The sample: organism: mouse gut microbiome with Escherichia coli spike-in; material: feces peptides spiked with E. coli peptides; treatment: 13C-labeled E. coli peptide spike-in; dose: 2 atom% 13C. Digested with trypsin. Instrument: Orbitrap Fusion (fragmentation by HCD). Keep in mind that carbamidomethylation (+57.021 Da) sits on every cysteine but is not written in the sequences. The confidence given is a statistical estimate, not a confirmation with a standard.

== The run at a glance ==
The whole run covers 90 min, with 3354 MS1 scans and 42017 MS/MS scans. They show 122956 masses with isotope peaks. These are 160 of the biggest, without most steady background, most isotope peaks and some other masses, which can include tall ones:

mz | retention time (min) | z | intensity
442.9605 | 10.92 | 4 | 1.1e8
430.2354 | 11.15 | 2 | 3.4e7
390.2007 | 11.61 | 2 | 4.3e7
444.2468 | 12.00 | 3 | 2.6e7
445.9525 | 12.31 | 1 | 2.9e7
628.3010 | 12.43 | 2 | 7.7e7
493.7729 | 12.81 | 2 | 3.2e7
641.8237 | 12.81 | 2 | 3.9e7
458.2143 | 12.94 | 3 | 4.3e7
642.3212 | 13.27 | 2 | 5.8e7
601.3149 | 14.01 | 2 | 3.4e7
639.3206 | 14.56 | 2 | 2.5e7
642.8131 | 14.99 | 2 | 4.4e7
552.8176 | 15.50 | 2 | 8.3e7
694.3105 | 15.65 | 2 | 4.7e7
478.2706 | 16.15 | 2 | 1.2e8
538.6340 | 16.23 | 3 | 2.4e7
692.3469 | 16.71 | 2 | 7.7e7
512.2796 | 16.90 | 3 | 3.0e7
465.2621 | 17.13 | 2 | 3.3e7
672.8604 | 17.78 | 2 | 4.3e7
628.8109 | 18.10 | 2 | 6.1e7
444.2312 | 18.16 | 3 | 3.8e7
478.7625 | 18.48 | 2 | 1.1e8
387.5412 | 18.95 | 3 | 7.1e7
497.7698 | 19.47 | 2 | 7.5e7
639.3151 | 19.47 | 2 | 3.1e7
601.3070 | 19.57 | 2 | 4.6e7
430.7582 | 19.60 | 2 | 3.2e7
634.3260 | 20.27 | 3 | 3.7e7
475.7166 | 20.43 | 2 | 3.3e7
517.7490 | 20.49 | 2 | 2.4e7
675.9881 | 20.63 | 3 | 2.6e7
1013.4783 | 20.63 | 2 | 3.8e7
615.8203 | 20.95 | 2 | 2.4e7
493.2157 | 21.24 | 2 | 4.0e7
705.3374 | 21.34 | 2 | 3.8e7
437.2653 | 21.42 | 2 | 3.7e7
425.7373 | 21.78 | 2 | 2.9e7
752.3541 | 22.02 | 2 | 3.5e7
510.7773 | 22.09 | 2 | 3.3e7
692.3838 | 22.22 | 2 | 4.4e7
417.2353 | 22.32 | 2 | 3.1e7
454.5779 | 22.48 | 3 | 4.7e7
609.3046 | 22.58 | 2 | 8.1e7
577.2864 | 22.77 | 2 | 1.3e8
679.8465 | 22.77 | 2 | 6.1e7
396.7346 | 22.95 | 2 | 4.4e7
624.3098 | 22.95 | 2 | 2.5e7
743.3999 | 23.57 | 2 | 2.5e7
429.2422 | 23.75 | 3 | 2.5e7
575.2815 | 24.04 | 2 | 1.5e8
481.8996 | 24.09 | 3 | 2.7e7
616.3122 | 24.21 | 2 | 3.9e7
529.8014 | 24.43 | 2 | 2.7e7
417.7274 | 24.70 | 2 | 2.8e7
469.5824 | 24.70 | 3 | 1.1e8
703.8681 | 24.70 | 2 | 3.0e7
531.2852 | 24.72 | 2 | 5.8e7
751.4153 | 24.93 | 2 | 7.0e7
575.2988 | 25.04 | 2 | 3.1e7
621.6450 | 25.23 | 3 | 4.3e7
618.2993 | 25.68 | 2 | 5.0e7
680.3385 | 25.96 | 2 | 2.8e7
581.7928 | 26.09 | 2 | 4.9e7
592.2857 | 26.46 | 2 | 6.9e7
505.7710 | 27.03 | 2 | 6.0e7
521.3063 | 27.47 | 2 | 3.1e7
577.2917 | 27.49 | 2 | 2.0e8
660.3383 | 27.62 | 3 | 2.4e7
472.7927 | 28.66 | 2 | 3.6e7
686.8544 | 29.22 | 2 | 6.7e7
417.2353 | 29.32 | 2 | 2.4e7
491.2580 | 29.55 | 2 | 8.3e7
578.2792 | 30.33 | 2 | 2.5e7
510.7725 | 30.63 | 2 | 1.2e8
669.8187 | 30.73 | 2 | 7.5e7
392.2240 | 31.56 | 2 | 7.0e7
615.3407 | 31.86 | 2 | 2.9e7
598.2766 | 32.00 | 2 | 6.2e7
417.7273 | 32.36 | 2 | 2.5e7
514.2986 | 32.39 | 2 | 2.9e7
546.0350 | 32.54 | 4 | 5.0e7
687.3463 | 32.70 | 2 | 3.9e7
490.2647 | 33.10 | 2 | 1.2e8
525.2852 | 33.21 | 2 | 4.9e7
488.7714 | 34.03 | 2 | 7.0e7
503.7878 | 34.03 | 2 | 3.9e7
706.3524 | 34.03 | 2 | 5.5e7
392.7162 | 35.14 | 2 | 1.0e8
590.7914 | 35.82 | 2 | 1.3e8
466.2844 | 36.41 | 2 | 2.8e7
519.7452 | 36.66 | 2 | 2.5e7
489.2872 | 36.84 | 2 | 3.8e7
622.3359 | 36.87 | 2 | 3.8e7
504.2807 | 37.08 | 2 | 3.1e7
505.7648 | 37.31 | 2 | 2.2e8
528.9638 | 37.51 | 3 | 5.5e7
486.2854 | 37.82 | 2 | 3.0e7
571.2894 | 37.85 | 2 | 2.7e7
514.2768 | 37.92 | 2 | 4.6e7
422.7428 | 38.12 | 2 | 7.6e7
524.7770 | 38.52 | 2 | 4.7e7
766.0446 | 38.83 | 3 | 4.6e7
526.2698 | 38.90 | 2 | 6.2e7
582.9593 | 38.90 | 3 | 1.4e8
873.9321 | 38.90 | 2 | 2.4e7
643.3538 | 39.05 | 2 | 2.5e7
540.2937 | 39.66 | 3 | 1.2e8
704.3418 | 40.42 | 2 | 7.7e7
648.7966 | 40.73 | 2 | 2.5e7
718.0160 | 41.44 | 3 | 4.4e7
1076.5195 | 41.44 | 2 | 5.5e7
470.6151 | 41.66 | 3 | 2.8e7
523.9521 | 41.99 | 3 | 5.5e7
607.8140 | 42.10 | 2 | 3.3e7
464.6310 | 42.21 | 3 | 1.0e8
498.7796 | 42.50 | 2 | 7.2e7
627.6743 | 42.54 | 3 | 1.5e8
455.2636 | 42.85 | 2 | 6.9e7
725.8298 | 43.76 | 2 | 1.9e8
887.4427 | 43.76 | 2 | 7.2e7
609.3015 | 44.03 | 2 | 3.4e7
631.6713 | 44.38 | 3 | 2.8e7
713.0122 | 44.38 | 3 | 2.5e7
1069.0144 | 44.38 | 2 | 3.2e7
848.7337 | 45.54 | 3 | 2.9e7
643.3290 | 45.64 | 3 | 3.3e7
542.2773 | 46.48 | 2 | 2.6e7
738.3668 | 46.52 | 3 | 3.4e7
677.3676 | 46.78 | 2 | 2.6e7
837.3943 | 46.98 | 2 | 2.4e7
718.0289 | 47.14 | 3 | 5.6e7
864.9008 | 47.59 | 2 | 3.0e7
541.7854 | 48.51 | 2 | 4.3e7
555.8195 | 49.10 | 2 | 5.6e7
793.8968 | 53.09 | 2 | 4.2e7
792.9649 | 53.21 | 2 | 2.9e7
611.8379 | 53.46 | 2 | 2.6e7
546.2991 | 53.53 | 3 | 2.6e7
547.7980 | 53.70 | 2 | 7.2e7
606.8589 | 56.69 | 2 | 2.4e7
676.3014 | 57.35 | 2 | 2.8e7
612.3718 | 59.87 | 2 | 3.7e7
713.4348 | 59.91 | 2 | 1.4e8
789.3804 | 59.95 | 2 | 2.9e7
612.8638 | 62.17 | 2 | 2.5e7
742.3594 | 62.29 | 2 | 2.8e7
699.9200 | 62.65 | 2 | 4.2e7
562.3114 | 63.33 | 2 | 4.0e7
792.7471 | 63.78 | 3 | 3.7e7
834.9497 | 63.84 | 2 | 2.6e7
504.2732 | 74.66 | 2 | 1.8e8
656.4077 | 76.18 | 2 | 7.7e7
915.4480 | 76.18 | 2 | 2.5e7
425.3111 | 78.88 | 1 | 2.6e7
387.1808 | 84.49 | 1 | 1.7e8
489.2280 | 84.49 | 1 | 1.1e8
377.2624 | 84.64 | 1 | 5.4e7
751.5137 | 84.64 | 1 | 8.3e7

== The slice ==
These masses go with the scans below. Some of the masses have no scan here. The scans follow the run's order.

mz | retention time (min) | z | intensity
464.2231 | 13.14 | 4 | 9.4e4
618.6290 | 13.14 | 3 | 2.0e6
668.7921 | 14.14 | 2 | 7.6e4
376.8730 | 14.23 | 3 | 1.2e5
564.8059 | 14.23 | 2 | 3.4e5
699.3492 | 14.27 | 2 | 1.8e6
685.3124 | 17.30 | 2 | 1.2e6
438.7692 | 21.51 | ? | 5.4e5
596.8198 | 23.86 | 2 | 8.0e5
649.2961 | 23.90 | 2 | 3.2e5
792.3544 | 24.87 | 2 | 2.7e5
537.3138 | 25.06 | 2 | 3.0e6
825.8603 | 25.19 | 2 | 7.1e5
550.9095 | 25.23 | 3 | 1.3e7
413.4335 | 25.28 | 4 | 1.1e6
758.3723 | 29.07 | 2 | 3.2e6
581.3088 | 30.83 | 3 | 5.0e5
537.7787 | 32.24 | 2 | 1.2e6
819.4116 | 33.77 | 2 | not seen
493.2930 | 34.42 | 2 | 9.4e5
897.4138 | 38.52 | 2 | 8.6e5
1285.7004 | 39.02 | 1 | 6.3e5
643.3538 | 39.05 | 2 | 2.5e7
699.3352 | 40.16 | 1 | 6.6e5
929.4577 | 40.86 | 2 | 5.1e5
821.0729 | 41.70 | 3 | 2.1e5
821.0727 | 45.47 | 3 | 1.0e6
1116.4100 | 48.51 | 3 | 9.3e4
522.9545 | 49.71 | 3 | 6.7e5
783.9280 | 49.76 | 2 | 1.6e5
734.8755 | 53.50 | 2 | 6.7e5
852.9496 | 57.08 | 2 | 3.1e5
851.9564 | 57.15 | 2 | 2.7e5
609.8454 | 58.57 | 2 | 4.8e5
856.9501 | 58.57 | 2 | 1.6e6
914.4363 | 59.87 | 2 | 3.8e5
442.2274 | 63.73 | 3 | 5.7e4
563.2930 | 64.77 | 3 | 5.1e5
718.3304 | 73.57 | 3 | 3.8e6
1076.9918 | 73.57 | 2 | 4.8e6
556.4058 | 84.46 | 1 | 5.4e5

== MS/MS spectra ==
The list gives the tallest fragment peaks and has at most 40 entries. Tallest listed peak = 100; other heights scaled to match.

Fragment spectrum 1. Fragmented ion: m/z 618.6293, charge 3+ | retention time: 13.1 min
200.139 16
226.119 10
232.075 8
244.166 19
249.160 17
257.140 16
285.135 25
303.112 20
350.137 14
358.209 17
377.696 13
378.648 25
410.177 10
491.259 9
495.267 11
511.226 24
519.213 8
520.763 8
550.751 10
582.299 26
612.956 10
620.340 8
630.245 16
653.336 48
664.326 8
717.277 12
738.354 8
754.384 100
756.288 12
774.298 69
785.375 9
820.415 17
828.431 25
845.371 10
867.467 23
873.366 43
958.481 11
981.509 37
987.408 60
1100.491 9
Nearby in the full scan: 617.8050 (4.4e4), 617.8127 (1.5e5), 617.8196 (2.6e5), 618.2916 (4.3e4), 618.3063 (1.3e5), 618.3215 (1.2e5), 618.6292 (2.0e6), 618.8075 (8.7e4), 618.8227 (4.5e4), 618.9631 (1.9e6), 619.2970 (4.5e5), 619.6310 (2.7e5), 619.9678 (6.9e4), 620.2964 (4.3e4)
What each peak is:
y2 244.17
a2 257.14
b2 285.14
b6-H2O++ 350.14
y3 358.21
y7++ 377.70
b7-H2O++ 378.65
internal-ASHN 410.18
y9++ 491.26
y4 495.27
b10++ 550.75
y5 582.30
parent-NH3+++ 612.96
b5 630.25
y6 653.34
b6 717.28
y7 754.38
b7-H2O 756.29
b7 774.30
y15++ 785.38
a8 845.37
y8 867.47
b8 873.37
y9 981.51
b9 987.41
b10 1100.49
Hits: {"HFGCQSGVNITASHNPK": "99%"}

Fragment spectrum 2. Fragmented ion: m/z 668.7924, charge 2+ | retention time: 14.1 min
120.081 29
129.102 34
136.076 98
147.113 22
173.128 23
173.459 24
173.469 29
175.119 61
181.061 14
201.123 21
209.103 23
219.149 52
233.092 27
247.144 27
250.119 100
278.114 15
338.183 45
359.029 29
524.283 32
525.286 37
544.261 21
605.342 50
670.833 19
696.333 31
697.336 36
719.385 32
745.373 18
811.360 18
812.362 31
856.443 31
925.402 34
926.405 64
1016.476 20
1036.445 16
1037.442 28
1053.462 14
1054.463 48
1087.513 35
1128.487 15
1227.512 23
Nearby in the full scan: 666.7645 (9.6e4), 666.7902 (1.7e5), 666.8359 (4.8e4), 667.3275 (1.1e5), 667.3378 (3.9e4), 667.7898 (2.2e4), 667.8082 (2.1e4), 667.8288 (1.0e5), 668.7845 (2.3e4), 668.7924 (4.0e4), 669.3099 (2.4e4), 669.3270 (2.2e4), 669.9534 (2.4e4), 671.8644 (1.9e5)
What each peak is: nothing assigned
Hits: no confident match

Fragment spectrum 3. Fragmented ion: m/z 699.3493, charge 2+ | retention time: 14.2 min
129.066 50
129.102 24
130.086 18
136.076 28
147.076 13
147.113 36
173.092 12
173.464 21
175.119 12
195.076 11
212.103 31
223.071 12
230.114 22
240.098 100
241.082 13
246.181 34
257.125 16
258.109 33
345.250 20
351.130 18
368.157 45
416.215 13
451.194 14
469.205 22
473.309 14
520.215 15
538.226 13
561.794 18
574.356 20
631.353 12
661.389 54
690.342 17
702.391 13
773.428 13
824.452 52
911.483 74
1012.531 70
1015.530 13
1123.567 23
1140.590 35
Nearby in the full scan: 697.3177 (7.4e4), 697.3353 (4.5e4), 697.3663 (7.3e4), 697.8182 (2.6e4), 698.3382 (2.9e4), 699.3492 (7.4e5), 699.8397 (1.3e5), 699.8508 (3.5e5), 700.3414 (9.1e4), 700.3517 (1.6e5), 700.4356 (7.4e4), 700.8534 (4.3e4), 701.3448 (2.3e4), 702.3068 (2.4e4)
What each peak is:
y1-H2O 129.10
y1-NH3 130.09
Y immonium 136.08
y1 147.11
a2 230.11
b2-H2O 240.10
b2-NH3 241.08
y2 246.18
internal-QQ 257.13
b2 258.11
y3 345.25
b3-H2O 368.16
internal-STQV 416.22
b4-H2O 469.21
y4 473.31
y10-H2O++ 561.79
y5 574.36
y6 661.39
parent-H2O++ 690.34
y7 824.45
y8 911.48
y9 1012.53
y10-NH3 1123.57
y10 1140.59
Hits: {"EQQTSYSTQVVK": "99%"}

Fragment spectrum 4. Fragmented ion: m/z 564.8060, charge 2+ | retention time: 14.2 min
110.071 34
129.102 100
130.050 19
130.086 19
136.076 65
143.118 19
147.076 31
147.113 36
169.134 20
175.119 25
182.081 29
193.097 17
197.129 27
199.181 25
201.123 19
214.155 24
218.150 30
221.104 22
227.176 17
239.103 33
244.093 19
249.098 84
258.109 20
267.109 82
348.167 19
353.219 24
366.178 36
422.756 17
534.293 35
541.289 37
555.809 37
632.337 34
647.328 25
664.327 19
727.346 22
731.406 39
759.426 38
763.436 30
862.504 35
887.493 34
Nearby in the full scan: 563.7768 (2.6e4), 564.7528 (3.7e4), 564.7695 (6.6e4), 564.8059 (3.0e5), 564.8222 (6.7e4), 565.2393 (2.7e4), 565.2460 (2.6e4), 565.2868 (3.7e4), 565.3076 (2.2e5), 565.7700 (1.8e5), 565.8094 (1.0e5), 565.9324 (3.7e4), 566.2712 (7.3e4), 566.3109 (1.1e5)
What each peak is:
H immonium 110.07
Y immonium 136.08
internal-PV-CO 169.13
y1 182.08
internal-PV 197.13
internal-VT 201.12
y2 239.10
b2-H2O 249.10
b2 267.11
b3-H2O 348.17
internal-PVVG 353.22
b3 366.18
y5 534.29
y7 763.44
y8 862.50
Hits: {"EHVTKPVVGY": "99%"}

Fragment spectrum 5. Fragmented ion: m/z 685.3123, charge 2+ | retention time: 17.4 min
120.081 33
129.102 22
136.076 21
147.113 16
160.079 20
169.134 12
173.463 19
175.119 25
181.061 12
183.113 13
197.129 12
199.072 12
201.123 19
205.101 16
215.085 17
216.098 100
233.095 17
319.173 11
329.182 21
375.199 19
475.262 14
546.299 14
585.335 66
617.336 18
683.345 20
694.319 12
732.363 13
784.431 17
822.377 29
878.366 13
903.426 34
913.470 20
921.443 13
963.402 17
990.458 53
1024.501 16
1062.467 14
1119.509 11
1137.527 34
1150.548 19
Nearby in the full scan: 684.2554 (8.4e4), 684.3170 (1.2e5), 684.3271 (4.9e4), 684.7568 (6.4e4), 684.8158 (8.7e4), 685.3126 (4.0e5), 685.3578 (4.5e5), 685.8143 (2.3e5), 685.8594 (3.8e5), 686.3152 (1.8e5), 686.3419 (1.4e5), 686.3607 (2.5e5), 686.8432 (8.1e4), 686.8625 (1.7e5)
What each peak is:
F immonium 120.08
y1 175.12
a2 205.10
b2-H2O 215.09
b2 233.10
y4 475.26
y5 546.30
y6 617.34
y7 732.36
y9 903.43
y10 990.46
y11-H2O 1119.51
y11 1137.53
Hits: {"MTFSGNDAATAQR": "99%"}

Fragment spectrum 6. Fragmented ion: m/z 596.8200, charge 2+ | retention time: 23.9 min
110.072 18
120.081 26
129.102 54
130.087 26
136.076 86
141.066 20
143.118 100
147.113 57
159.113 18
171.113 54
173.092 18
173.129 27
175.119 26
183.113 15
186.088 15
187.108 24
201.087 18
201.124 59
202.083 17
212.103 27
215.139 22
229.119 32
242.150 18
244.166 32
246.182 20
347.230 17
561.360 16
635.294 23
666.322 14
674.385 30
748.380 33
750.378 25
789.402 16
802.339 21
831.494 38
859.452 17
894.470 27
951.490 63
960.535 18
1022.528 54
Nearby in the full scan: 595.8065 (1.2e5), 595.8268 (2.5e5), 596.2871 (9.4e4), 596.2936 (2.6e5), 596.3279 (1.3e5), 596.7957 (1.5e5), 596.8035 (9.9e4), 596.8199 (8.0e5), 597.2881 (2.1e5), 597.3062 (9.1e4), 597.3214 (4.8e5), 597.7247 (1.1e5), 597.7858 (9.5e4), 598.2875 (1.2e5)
What each peak is:
y1-H2O 129.10
y1-NH3 130.09
Y immonium 136.08
a2 143.12
y1 147.11
b2 171.11
internal-AGG 186.09
internal-NS 202.08
b3 242.15
y2 246.18
y6 674.39
y8 894.47
y9 951.49
y10 1022.53
Hits: {"GLAGGYNSNIVK": "99%"}

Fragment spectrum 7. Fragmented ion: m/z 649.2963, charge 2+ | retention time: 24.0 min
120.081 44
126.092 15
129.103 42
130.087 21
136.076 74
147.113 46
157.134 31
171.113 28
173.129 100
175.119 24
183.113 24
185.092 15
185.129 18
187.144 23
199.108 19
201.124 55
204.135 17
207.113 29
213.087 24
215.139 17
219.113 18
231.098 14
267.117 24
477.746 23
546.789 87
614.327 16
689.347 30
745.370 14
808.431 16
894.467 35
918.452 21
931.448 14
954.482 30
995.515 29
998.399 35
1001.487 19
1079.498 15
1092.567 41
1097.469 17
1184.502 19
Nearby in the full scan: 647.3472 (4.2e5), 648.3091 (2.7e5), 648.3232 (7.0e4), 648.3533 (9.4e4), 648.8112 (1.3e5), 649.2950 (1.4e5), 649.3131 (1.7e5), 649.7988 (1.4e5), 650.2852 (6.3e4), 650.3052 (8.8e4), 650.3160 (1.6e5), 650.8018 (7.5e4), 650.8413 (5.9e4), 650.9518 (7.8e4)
What each peak is:
Y immonium 136.08
a2 173.13
y1 175.12
b2-H2O 183.11
b2 201.12
y8 998.40
y9 1097.47
y10 1184.50
Hits: {"ISVDEYNAACR": "90%"}

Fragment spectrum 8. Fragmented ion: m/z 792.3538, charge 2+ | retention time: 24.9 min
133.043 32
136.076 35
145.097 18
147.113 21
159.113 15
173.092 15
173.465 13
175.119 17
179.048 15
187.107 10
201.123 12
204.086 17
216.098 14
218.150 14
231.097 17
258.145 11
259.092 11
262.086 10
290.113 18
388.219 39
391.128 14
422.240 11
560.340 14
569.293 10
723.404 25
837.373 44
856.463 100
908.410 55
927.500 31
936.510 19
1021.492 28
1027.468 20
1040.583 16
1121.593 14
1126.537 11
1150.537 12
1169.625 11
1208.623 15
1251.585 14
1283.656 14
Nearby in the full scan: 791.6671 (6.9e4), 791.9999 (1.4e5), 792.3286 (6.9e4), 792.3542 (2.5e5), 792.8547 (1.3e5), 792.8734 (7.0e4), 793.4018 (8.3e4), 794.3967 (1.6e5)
What each peak is: nothing assigned
Hits: no reliable match

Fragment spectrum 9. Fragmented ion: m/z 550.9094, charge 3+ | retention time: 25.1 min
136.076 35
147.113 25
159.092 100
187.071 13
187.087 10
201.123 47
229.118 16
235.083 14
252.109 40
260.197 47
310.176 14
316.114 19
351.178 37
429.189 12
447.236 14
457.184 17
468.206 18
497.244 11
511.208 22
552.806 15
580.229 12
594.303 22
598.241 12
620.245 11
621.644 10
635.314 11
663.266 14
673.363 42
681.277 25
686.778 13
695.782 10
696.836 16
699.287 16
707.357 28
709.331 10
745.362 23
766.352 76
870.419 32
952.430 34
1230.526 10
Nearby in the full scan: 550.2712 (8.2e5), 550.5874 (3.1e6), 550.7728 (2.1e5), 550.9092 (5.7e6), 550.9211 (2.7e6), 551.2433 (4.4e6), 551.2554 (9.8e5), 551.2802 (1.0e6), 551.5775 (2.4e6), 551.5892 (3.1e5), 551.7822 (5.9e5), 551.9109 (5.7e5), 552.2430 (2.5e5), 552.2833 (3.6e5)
What each peak is:
Y immonium 136.08
y1 147.11
W immonium 159.09
b2-NH3 235.08
b2 252.11
y2 310.18
b3 351.18
y3 447.24
internal-GDFH 457.18
y7-NH3++ 468.21
b4 511.21
b5-H2O 580.23
y4 594.30
b5 598.24
b6-H2O 681.28
b6 699.29
y5 709.33
y6 766.35
y7 952.43
Hits: {"NHVCSTWGDFHYK": "99%"}

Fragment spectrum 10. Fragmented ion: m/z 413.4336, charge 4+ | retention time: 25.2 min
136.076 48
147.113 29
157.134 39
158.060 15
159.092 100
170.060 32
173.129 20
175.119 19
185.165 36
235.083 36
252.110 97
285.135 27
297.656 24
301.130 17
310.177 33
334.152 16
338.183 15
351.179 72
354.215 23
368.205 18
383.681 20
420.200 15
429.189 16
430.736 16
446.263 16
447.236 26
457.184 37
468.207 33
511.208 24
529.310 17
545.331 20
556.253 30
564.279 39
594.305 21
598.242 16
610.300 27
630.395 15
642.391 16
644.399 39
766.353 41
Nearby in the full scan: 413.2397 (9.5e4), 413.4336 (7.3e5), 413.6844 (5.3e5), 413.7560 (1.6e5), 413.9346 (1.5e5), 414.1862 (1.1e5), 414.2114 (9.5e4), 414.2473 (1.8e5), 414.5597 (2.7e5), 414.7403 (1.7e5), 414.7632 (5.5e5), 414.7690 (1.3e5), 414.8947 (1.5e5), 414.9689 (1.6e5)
Same neutral mass as scan 9, in a different charge state and at about the same time. Recurring here: scan 9's b3, b4, b5, y1, y2, y3, y4 and y6.
What each peak is:
Y immonium 136.08
y1 147.11
W immonium 159.09
b2-NH3 235.08
b2 252.11
internal-FH 285.14
y4++ 297.66
internal-HY 301.13
y2 310.18
b3-NH3 334.15
b3 351.18
y6++ 383.68
y3 447.24
internal-GDFH 457.18
y7-NH3++ 468.21
b4 511.21
y4 594.31
b5 598.24
y6 766.35
Hits: {"NHVCSTWGDFHYK": "99%"}

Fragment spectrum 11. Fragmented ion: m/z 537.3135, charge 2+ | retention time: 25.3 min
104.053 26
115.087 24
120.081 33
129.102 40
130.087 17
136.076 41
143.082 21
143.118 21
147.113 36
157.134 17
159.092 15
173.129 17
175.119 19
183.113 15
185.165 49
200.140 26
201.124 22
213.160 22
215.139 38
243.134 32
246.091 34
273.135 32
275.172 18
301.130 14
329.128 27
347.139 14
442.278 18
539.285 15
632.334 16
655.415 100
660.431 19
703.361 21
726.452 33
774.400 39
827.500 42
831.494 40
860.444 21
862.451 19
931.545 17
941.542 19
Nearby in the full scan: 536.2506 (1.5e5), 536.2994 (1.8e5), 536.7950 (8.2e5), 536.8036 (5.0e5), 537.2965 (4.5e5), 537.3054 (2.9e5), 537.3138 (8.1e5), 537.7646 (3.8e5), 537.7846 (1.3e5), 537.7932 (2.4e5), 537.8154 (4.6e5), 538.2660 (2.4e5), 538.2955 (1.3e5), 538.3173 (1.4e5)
What each peak is:
y1-H2O 129.10
y1-NH3 130.09
y1 147.11
a2 215.14
b2 243.13
y9 831.49
Hits: {"LEAAGATVTLK": "60%"}
Probable second peptide in the scan: MNTAPLQGIK/2 at m/z 536.79, with b2 246.09, b3 347.14, y6 655.42, y7 726.45, y8 827.50, y9 941.54

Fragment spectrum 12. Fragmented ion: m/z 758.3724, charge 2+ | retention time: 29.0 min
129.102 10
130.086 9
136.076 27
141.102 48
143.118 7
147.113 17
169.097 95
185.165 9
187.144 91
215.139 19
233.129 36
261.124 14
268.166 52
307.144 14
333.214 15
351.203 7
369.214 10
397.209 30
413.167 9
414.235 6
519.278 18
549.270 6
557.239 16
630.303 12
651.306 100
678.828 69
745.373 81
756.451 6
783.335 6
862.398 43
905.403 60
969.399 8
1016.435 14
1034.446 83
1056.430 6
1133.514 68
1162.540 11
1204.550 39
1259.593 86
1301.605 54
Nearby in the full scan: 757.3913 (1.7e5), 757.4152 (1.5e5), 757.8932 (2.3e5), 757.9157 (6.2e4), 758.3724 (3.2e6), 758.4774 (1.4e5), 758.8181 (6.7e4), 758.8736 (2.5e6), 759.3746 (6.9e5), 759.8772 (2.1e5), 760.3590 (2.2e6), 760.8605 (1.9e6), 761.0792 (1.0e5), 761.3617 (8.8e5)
What each peak is:
y1-H2O 129.10
y1-NH3 130.09
internal-PA-CO 141.10
y1 147.11
internal-PA 169.10
a2 187.14
b2 215.14
internal-PAV 268.17
y3 333.21
internal-PAVE 397.21
internal-PEGE 413.17
y5 519.28
internal-PAVEC 557.24
y6-H2O 630.30
y12++ 651.31
y7 745.37
y8 905.40
y9-H2O 1016.44
y9 1034.45
y10 1133.51
y11 1204.55
y12 1301.61
Hits: {"TLPAVECPEGESVK": "99%"}

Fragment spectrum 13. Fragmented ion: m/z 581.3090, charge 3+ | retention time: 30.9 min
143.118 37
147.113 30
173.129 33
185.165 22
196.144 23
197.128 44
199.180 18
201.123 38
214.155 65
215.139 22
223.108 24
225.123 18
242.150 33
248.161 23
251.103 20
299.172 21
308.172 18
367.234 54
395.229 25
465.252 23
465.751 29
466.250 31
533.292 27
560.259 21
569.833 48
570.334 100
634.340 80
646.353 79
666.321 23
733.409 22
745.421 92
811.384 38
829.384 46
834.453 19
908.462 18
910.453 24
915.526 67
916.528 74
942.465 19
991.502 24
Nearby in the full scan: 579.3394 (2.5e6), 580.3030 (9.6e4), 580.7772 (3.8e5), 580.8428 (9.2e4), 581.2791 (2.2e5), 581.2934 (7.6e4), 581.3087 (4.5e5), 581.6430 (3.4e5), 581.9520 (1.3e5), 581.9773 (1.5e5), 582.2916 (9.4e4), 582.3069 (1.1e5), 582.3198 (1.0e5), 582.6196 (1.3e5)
What each peak is:
a2 143.12
y1 147.11
b3 308.17
y5 533.29
y6 634.34
y7 733.41
y8 834.45
b9 908.46
b10-H2O 991.50
Hits: {"IGHPFVEGATVTGTVEK": "90%"}

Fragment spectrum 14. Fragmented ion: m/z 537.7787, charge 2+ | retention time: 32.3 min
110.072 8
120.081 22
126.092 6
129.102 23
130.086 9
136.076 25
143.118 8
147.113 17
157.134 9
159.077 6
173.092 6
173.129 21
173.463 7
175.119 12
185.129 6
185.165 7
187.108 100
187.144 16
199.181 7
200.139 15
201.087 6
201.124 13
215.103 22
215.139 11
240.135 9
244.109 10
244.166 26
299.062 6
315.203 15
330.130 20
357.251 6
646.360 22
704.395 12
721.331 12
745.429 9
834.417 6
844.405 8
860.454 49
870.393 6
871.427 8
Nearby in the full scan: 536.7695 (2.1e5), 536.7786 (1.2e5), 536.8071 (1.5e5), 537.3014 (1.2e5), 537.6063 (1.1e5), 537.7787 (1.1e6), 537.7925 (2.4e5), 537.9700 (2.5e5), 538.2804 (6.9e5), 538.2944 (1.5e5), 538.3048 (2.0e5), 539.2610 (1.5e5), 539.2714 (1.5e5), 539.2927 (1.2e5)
What each peak is:
y1-H2O 129.10
y1-NH3 130.09
y1 147.11
internal-IA-CO 157.13
internal-IA 185.13
a2 187.11
b2 215.10
y2 244.17
y3 315.20
b3 330.13
y6 646.36
y7 745.43
y8 860.45
Hits: {"DVDVAM[Oxidation]IAPK": "99%"}

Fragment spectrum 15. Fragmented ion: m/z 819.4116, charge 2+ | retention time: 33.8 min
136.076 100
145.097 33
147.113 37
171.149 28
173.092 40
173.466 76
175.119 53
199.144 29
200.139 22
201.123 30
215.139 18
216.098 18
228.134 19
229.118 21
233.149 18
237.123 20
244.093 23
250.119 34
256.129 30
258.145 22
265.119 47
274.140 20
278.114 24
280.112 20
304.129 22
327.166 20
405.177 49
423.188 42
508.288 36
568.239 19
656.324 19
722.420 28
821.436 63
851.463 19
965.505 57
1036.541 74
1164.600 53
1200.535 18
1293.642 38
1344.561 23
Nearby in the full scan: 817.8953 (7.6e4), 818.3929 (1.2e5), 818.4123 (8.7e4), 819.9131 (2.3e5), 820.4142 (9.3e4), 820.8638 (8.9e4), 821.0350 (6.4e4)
What each peak is:
Y immonium 136.08
a2 145.10
b2 173.09
y1 175.12
internal-TI 215.14
internal-NE-CO 216.10
internal-NE 244.09
b3-H2O 256.13
b3 274.14
b4-H2O 327.17
y4 508.29
y6 722.42
y7 851.46
y8 965.51
y9 1036.54
y10 1164.60
y11 1293.64
Hits: {"TATAEQANETIGYIR": "99%"}

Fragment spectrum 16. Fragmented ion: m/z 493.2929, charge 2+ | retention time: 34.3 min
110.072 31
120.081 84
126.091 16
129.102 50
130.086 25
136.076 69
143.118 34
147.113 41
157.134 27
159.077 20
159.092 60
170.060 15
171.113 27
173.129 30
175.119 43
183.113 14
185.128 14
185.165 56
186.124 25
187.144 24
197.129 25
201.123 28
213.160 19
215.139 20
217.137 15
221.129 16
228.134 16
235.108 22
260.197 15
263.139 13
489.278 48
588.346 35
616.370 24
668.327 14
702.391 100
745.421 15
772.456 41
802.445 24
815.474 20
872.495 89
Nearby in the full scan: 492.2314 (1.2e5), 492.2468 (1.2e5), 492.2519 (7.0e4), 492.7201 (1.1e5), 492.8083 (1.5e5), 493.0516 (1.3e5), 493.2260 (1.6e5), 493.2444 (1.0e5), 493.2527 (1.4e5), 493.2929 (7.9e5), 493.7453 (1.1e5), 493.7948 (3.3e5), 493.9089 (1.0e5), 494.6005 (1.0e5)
What each peak is:
a2 143.12
b2 171.11
y1 175.12
y4 489.28
y5 588.35
y6 702.39
y7 815.47
y8 872.50
Hits: {"IGINVNSIR": "99%"}

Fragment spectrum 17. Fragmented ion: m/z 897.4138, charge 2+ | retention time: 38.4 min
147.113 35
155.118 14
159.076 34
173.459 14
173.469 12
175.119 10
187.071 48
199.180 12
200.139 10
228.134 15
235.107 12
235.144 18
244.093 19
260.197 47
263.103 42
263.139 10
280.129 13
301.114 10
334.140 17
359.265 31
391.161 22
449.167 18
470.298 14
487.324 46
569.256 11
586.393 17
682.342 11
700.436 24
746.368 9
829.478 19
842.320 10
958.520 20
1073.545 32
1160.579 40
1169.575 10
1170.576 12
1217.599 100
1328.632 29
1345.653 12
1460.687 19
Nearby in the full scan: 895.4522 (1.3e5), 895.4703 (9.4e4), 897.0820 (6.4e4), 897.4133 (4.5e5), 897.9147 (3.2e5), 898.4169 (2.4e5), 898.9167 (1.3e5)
What each peak is:
y1 147.11
a2 159.08
b2 187.07
internal-VQ-CO 200.14
internal-VQ 228.13
internal-FD-CO 235.11
internal-DQ 244.09
y2 260.20
internal-FD 263.10
internal-DQG 301.11
b3 334.14
y3 359.27
internal-FDQ 391.16
b4 449.17
y4-NH3 470.30
y4 487.32
y5 586.39
y6 700.44
y7 829.48
y8 958.52
y9 1073.55
y10 1160.58
y11 1217.60
y12-NH3 1328.63
y12 1345.65
y13 1460.69
Hits: {"GEFDQGSDEENVQVLK": "99%"}

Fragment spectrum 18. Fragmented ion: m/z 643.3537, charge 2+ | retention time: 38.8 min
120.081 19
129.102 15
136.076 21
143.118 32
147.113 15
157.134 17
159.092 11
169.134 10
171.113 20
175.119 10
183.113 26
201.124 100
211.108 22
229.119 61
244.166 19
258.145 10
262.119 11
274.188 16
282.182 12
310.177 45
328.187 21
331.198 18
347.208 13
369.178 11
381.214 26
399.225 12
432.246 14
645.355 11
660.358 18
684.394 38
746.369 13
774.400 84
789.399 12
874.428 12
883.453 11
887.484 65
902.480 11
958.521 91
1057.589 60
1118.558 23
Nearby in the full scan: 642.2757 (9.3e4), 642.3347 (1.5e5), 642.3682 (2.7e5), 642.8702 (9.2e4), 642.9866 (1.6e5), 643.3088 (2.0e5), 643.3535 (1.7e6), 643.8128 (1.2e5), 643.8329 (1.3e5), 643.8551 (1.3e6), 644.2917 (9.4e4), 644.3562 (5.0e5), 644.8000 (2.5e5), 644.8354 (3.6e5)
What each peak is:
y1-H2O 129.10
internal-VA-CO 143.12
y1 147.11
internal-VA 171.11
a2 201.12
b2-H2O 211.11
b2 229.12
y2 244.17
b3-H2O 310.18
b3 328.19
y3 331.20
b4-H2O 381.21
b4 399.23
y4 432.25
y6 660.36
y7 774.40
y8 887.48
y9 958.52
y10 1057.59
Hits: {"EVVAINDLTSPK": "99%"}

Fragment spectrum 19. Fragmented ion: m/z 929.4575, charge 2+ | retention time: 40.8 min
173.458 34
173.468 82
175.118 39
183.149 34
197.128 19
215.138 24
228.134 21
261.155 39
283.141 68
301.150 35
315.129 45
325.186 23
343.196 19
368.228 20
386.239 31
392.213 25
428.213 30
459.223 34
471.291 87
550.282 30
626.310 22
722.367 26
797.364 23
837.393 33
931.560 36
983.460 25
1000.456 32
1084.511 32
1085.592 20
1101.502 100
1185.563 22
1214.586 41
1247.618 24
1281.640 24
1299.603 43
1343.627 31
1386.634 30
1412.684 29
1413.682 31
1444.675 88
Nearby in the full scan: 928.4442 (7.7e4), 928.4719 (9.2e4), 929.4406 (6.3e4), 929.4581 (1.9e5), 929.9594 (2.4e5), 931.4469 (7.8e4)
What each peak is:
b4-H2O 315.13
b5-H2O 428.21
y7 797.36
y9 983.46
y10 1084.51
y11 1185.56
y12 1299.60
y13 1412.68
y13 13C 1413.68
Hits: {"SGSTIINTTSVTAYEGEK": "90%"}

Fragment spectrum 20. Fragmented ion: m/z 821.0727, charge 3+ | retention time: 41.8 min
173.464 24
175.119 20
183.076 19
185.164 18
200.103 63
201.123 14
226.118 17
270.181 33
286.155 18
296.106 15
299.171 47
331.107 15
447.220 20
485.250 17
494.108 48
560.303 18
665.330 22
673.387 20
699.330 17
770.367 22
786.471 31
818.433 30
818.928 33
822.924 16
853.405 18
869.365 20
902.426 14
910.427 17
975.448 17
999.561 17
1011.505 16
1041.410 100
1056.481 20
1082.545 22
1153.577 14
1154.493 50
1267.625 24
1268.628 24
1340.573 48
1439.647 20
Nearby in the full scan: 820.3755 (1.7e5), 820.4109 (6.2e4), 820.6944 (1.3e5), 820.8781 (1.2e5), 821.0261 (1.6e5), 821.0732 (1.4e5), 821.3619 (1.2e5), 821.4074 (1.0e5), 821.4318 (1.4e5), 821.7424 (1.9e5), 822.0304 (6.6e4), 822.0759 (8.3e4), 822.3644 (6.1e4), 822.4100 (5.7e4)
What each peak is:
b2-NH3 226.12
y4 447.22
y5 560.30
y6 673.39
y7 786.47
Hits: {"NKPSYSPNIECGDNVIIINADK": "60%"}
Probable second peptide in the scan: AQVWLGDGYDEETR/2 at m/z 819.87, with y1 175.12, b2 200.10, b3 299.17, b4 485.25, y7 869.37, y9 1041.41, y10 1154.49, y11 1340.57, y12 1439.65

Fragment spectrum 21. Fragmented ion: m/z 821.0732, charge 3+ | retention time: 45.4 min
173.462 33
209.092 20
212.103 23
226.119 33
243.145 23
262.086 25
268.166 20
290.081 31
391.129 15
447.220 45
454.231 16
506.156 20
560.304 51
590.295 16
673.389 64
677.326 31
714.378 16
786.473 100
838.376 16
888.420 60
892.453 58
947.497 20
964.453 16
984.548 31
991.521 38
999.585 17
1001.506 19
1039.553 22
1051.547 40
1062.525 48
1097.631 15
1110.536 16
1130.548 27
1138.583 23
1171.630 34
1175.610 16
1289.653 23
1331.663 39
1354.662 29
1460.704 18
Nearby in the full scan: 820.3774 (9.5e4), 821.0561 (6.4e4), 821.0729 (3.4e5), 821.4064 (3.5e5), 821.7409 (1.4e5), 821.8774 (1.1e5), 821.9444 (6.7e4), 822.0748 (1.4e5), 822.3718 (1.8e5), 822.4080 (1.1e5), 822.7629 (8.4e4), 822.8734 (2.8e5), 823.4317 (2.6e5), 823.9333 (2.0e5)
What each peak is:
internal-PN 212.10
b2-NH3 226.12
b2 243.15
internal-EC-CO 262.09
internal-EC 290.08
y4 447.22
internal-PNIE 454.23
y5 560.30
b5 590.30
y6 673.39
b6 677.33
y7 786.47
b15++ 838.38
b8 888.42
y9 999.59
b9 1001.51
b10 1130.55
y11 1171.63
y12 1331.66
y13 1460.70
Hits: {"NKPSYSPNIECGDNVIIINADK": "99%"}

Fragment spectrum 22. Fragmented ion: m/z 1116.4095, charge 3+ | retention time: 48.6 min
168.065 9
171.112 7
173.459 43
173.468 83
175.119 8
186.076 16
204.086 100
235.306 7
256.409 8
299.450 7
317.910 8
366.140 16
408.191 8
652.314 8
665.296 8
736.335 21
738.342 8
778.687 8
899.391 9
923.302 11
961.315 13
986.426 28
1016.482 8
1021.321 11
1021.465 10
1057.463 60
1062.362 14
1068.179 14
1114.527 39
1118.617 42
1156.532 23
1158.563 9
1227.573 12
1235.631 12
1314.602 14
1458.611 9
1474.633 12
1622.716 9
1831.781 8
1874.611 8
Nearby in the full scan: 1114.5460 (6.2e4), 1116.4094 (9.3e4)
What each peak is:
y3 408.19
y5 665.30
y6 736.34
y7 899.39
b8 961.32
y8 986.43
y9 1057.46
b9 1062.36
y10 1156.53
y11 1227.57
y12 1314.60
y13 1474.63
Hits: {"VHDSCSCDTGGDCDCFCSAVASYAQECTK": "90%"}

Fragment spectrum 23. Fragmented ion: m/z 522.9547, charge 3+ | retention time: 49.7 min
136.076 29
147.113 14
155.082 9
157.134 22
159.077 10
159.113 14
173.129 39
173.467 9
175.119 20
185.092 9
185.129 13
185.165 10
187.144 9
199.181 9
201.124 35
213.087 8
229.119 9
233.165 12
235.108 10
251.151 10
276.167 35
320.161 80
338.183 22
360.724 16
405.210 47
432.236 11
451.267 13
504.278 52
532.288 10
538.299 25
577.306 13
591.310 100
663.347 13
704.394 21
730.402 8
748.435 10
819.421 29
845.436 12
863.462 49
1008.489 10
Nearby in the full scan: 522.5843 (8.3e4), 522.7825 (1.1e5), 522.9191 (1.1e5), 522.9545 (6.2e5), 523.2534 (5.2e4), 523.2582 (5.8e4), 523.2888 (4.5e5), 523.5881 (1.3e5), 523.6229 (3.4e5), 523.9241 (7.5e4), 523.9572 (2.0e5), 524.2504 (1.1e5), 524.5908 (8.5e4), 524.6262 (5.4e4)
What each peak is:
a2 173.13
y1 175.12
internal-SP 185.09
b2 201.12
internal-ID 229.12
internal-LH 251.15
y2 276.17
internal-LHS 338.18
y3 405.21
b8++ 432.24
b4 451.27
y4 504.28
b10++ 532.29
b5 538.30
y5 591.31
y6 704.39
b7 748.44
y7 819.42
b8 863.46
Hits: {"SLLHSPIDLSVETR": "99%"}

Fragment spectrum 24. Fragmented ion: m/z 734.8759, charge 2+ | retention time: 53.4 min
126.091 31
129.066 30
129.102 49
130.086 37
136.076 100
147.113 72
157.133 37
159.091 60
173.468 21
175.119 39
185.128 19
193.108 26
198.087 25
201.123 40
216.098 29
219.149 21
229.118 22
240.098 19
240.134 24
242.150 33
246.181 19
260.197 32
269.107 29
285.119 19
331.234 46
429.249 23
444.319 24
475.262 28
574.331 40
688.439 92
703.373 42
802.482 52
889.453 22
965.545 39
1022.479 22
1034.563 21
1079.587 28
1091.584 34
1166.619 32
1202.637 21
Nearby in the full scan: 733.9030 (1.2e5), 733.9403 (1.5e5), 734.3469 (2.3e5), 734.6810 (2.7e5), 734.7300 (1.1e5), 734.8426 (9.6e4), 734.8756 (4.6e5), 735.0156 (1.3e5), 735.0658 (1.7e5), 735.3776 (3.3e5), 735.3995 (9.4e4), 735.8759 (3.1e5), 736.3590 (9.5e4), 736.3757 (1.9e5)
What each peak is:
b2 129.07
y1-H2O 129.10
y1-NH3 130.09
Y immonium 136.08
y1 147.11
internal-LA-CO 157.13
internal-LA 185.13
b3-H2O 198.09
b3 216.10
y2 260.20
b4-H2O 285.12
y3 331.23
internal-PFLA 429.25
y4 444.32
y6 688.44
y7 802.48
y8 965.55
y9 1079.59
y10 1166.62
Hits: {"GASSSNYNPFLALK": "99%"}

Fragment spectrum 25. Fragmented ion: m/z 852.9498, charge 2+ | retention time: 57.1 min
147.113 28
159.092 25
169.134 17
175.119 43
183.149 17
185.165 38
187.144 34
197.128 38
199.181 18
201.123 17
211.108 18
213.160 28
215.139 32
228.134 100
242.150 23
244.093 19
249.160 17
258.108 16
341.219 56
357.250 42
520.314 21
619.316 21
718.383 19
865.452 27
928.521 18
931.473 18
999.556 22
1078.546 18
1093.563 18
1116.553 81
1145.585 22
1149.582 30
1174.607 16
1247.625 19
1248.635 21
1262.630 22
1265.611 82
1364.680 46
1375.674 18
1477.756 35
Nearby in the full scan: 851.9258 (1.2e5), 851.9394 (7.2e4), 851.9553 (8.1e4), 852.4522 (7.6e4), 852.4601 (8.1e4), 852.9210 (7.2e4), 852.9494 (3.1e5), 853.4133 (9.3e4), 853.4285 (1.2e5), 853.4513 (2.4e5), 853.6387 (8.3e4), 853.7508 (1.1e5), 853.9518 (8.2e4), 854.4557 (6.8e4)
What each peak is:
y1 147.11
a2 187.14
b2-H2O 197.13
b2 215.14
y3 357.25
y4 520.31
y9-NH3 1116.55
Hits: {"LTIQN[Deamidated]TYSYVYPIK isolated at M+1": "55%", "LTIQ[Deamidated]NTYSYVYPIK isolated at M+1": "25%"}

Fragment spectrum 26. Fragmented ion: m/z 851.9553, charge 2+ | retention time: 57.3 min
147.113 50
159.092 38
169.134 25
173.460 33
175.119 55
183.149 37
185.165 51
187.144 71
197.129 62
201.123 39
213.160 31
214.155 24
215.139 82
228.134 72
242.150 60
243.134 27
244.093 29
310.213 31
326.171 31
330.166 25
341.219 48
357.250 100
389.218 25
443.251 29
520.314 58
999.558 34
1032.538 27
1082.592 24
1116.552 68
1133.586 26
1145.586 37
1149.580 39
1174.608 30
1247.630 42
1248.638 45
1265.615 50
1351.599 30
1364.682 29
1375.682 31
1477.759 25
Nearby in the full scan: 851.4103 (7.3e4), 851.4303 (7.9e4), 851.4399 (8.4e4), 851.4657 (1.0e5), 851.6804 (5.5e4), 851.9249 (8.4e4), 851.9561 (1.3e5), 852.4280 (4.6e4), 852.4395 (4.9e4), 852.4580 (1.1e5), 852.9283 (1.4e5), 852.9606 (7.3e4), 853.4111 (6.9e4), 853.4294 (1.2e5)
What each peak is:
y1 147.11
a2 187.14
b2-H2O 197.13
b2 215.14
b3-H2O 310.21
y3 357.25
y4 520.31
y8 1032.54
y9-NH3 1116.55
y9 1133.59
y10 1247.63
y10 13C 1248.64
y11 1375.68
Hits: {"LTIQNTYSYVYPIK": "99%"}

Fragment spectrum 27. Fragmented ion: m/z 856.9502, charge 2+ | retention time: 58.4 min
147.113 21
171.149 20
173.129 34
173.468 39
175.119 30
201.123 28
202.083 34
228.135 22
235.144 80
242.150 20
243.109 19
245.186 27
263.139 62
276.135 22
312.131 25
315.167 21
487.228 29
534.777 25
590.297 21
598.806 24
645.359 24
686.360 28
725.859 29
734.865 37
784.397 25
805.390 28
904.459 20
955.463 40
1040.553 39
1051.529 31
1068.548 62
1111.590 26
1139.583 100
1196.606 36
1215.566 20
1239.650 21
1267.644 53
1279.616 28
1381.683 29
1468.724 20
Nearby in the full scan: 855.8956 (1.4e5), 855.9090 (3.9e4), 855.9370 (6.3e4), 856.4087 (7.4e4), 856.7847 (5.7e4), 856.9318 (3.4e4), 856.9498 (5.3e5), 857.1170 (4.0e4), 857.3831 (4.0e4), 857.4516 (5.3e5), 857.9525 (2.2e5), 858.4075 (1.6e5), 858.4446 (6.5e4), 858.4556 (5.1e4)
What each peak is:
internal-SI-CO 173.13
internal-SI 201.12
internal-NS 202.08
internal-NL 228.14
internal-LAG 242.15
internal-GAN 243.11
y2 245.19
internal-NSL 315.17
b4 487.23
b10++ 534.78
b12-NH3++ 590.30
b12++ 598.81
y7 645.36
b15-H2O++ 725.86
b15++ 734.87
b7 784.40
b9 955.46
a10 1040.55
b10-NH3 1051.53
b10 1068.55
a11 1111.59
b11 1139.58
b12 1196.61
a13 1239.65
b13 1267.64
b14 1381.68
b15 1468.72
Hits: {"TNDRPSIGNLAGANSLL": "99%"}

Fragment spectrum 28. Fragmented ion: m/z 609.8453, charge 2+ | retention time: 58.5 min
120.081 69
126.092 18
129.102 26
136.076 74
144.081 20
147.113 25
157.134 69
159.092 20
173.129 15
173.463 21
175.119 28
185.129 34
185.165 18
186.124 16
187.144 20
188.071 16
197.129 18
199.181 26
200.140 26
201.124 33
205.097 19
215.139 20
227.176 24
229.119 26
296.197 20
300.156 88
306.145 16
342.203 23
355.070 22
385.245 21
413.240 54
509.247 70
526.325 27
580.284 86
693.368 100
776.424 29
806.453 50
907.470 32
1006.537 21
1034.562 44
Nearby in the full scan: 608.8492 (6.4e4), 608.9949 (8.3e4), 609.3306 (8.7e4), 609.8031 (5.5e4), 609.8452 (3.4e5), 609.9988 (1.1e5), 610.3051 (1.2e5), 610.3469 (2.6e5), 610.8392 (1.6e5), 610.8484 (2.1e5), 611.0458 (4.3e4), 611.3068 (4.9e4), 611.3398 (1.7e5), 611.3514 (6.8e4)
What each peak is:
Y immonium 136.08
a2 157.13
y1 175.12
b2 185.13
internal-LL-CO 199.18
internal-ID-CO 201.12
internal-LL 227.18
internal-ID 229.12
b3 300.16
internal-IDL 342.20
a4 385.25
b4 413.24
y5 509.25
b5 526.33
y6 580.28
y7 693.37
y8 806.45
y10 1034.56
Hits: {"AIDLLLAGYGGR": "99%"}

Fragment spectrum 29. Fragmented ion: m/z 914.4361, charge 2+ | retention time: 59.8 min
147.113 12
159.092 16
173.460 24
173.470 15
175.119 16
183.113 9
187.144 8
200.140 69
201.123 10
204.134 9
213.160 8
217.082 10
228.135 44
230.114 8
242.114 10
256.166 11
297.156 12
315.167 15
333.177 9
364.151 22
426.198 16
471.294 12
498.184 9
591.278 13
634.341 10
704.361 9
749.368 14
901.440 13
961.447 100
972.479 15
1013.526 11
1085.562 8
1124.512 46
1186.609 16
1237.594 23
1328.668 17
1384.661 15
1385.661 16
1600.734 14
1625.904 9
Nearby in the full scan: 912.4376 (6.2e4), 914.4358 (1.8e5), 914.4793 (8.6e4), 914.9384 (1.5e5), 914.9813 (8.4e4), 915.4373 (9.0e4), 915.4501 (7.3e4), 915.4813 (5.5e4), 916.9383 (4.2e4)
What each peak is:
y1 147.11
internal-IS-H2O 183.11
a2 200.14
internal-IS 201.12
y2 204.13
internal-SE 217.08
b2 228.14
b3-H2O 297.16
b3 315.17
y3 333.18
internal-SEF 364.15
b4-H2O 426.20
b5 591.28
y6 634.34
b6 704.36
y7 749.37
y9 961.45
y10 1124.51
y11 1237.59
y12 1384.66
y12 13C 1385.66
y14 1600.73
Hits: {"NISEFLYPDDSTIEGK": "99%"}

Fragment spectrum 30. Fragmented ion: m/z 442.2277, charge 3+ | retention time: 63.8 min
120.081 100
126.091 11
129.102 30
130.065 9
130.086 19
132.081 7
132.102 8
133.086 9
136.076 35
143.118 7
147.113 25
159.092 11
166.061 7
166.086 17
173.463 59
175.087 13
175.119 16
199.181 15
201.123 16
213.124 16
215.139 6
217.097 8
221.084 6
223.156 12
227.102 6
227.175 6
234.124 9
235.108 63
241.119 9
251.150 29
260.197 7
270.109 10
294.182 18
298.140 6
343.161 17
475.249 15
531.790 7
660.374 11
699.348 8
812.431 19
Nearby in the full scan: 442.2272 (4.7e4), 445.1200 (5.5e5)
What each peak is:
F immonium 120.08
y1-H2O 129.10
y1-NH3 130.09
Y immonium 136.08
y1 147.11
internal-LH-CO 223.16
a2 235.11
internal-LH 251.15
y2 294.18
y7++ 475.25
y8++ 531.79
y5 699.35
y6 812.43
Hits: {"DFLHIQNYFK": "99%"}

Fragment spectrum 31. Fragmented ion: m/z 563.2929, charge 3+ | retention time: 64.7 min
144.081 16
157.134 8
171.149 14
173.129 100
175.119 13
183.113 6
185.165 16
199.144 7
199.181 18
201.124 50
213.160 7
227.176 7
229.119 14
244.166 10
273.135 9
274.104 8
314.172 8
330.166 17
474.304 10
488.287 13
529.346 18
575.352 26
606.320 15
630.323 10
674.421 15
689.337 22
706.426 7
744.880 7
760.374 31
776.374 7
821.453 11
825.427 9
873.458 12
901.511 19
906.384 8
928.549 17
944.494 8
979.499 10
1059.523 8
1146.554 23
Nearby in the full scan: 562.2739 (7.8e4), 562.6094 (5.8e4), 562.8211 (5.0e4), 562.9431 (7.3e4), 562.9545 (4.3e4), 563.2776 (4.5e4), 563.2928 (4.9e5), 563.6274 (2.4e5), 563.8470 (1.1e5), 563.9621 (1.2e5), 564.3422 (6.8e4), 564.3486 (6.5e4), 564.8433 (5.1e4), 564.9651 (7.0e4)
What each peak is:
a2 173.13
b2-H2O 183.11
internal-VI-CO 185.17
b2 201.12
internal-VI 213.16
internal-EV 229.12
internal-SDA 274.10
b3 330.17
y12++ 630.32
y6 689.34
y7 760.37
y8 873.46
y9 944.49
y10 1059.52
y11 1146.55
Hits: {"SLEVISDALAGFNHSK": "99%"}

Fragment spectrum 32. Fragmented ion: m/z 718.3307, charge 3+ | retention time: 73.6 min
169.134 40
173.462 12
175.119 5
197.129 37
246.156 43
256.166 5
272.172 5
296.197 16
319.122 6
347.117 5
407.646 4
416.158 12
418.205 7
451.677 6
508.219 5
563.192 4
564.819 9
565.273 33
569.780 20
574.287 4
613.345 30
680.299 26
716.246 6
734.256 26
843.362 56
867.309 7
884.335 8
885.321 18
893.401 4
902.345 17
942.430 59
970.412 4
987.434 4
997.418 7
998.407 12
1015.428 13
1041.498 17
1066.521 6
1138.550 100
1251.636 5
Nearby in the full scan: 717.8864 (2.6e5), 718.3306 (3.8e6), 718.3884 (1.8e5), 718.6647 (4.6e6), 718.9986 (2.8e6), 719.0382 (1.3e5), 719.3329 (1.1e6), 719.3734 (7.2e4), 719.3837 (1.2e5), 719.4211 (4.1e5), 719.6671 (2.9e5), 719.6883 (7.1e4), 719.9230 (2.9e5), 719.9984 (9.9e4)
What each peak is:
internal-PV-CO 169.13
y1 175.12
internal-PV 197.13
y2 246.16
internal-PVV 296.20
a2 319.12
b2 347.12
y4 418.21
b4 563.19
y5 565.27
y10++ 569.78
internal-PVVYD 574.29
y6 680.30
b6-H2O 716.25
b6 734.26
y7 843.36
b8-H2O 884.34
b8-NH3 885.32
b8 902.35
y8 942.43
a9 987.43
b9-H2O 997.42
b9-NH3 998.41
b9 1015.43
y9 1041.50
y10 1138.55
y11 1251.64
Hits: {"CWTDNGPALPVVYDFGDAR": "99%"}

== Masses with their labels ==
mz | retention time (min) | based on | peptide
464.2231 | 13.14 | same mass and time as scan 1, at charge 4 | HFGCQSGVNITASHNPK
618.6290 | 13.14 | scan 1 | HFGCQSGVNITASHNPK
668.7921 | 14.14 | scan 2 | unknown
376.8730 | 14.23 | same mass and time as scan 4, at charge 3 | EHVTKPVVGY
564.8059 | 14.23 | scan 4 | EHVTKPVVGY
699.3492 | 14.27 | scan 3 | EQQTSYSTQVVK
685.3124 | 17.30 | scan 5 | MTFSGNDAATAQR
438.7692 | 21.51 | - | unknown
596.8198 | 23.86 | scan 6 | GLAGGYNSNIVK
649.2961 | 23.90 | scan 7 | ISVDEYNAACR
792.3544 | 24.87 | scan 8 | unknown
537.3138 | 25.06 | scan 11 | LEAAGATVTLK (uncertain)
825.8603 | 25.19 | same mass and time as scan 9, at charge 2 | NHVCSTWGDFHYK
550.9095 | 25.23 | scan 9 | NHVCSTWGDFHYK
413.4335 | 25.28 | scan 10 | NHVCSTWGDFHYK
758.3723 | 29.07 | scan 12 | TLPAVECPEGESVK
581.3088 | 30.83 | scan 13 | IGHPFVEGATVTGTVEK
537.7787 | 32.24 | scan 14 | DVDVAM[Oxidation]IAPK
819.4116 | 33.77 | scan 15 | TATAEQANETIGYIR
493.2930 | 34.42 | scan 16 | IGINVNSIR
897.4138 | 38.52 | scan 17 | GEFDQGSDEENVQVLK
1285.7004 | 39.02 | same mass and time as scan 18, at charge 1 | EVVAINDLTSPK
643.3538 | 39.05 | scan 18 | EVVAINDLTSPK
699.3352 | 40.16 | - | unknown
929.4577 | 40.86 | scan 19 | SGSTIINTTSVTAYEGEK
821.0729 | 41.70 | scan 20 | NKPSYSPNIECGDNVIIINADK (uncertain)
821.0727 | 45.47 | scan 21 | NKPSYSPNIECGDNVIIINADK
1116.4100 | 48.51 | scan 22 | VHDSCSCDTGGDCDCFCSAVASYAQECTK
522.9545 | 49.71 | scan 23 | SLLHSPIDLSVETR
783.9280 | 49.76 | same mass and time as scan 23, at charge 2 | SLLHSPIDLSVETR
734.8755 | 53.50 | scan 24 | GASSSNYNPFLALK
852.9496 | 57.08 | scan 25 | LTIQN[Deamidated]TYSYVYPIK isolated at M+1 (uncertain)
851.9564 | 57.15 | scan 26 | LTIQNTYSYVYPIK
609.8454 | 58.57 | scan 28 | AIDLLLAGYGGR
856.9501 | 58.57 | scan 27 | TNDRPSIGNLAGANSLL
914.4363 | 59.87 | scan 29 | NISEFLYPDDSTIEGK
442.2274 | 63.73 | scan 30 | DFLHIQNYFK
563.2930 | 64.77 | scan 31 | SLEVISDALAGFNHSK
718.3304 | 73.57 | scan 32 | CWTDNGPALPVVYDFGDAR
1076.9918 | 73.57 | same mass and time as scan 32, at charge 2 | CWTDNGPALPVVYDFGDAR
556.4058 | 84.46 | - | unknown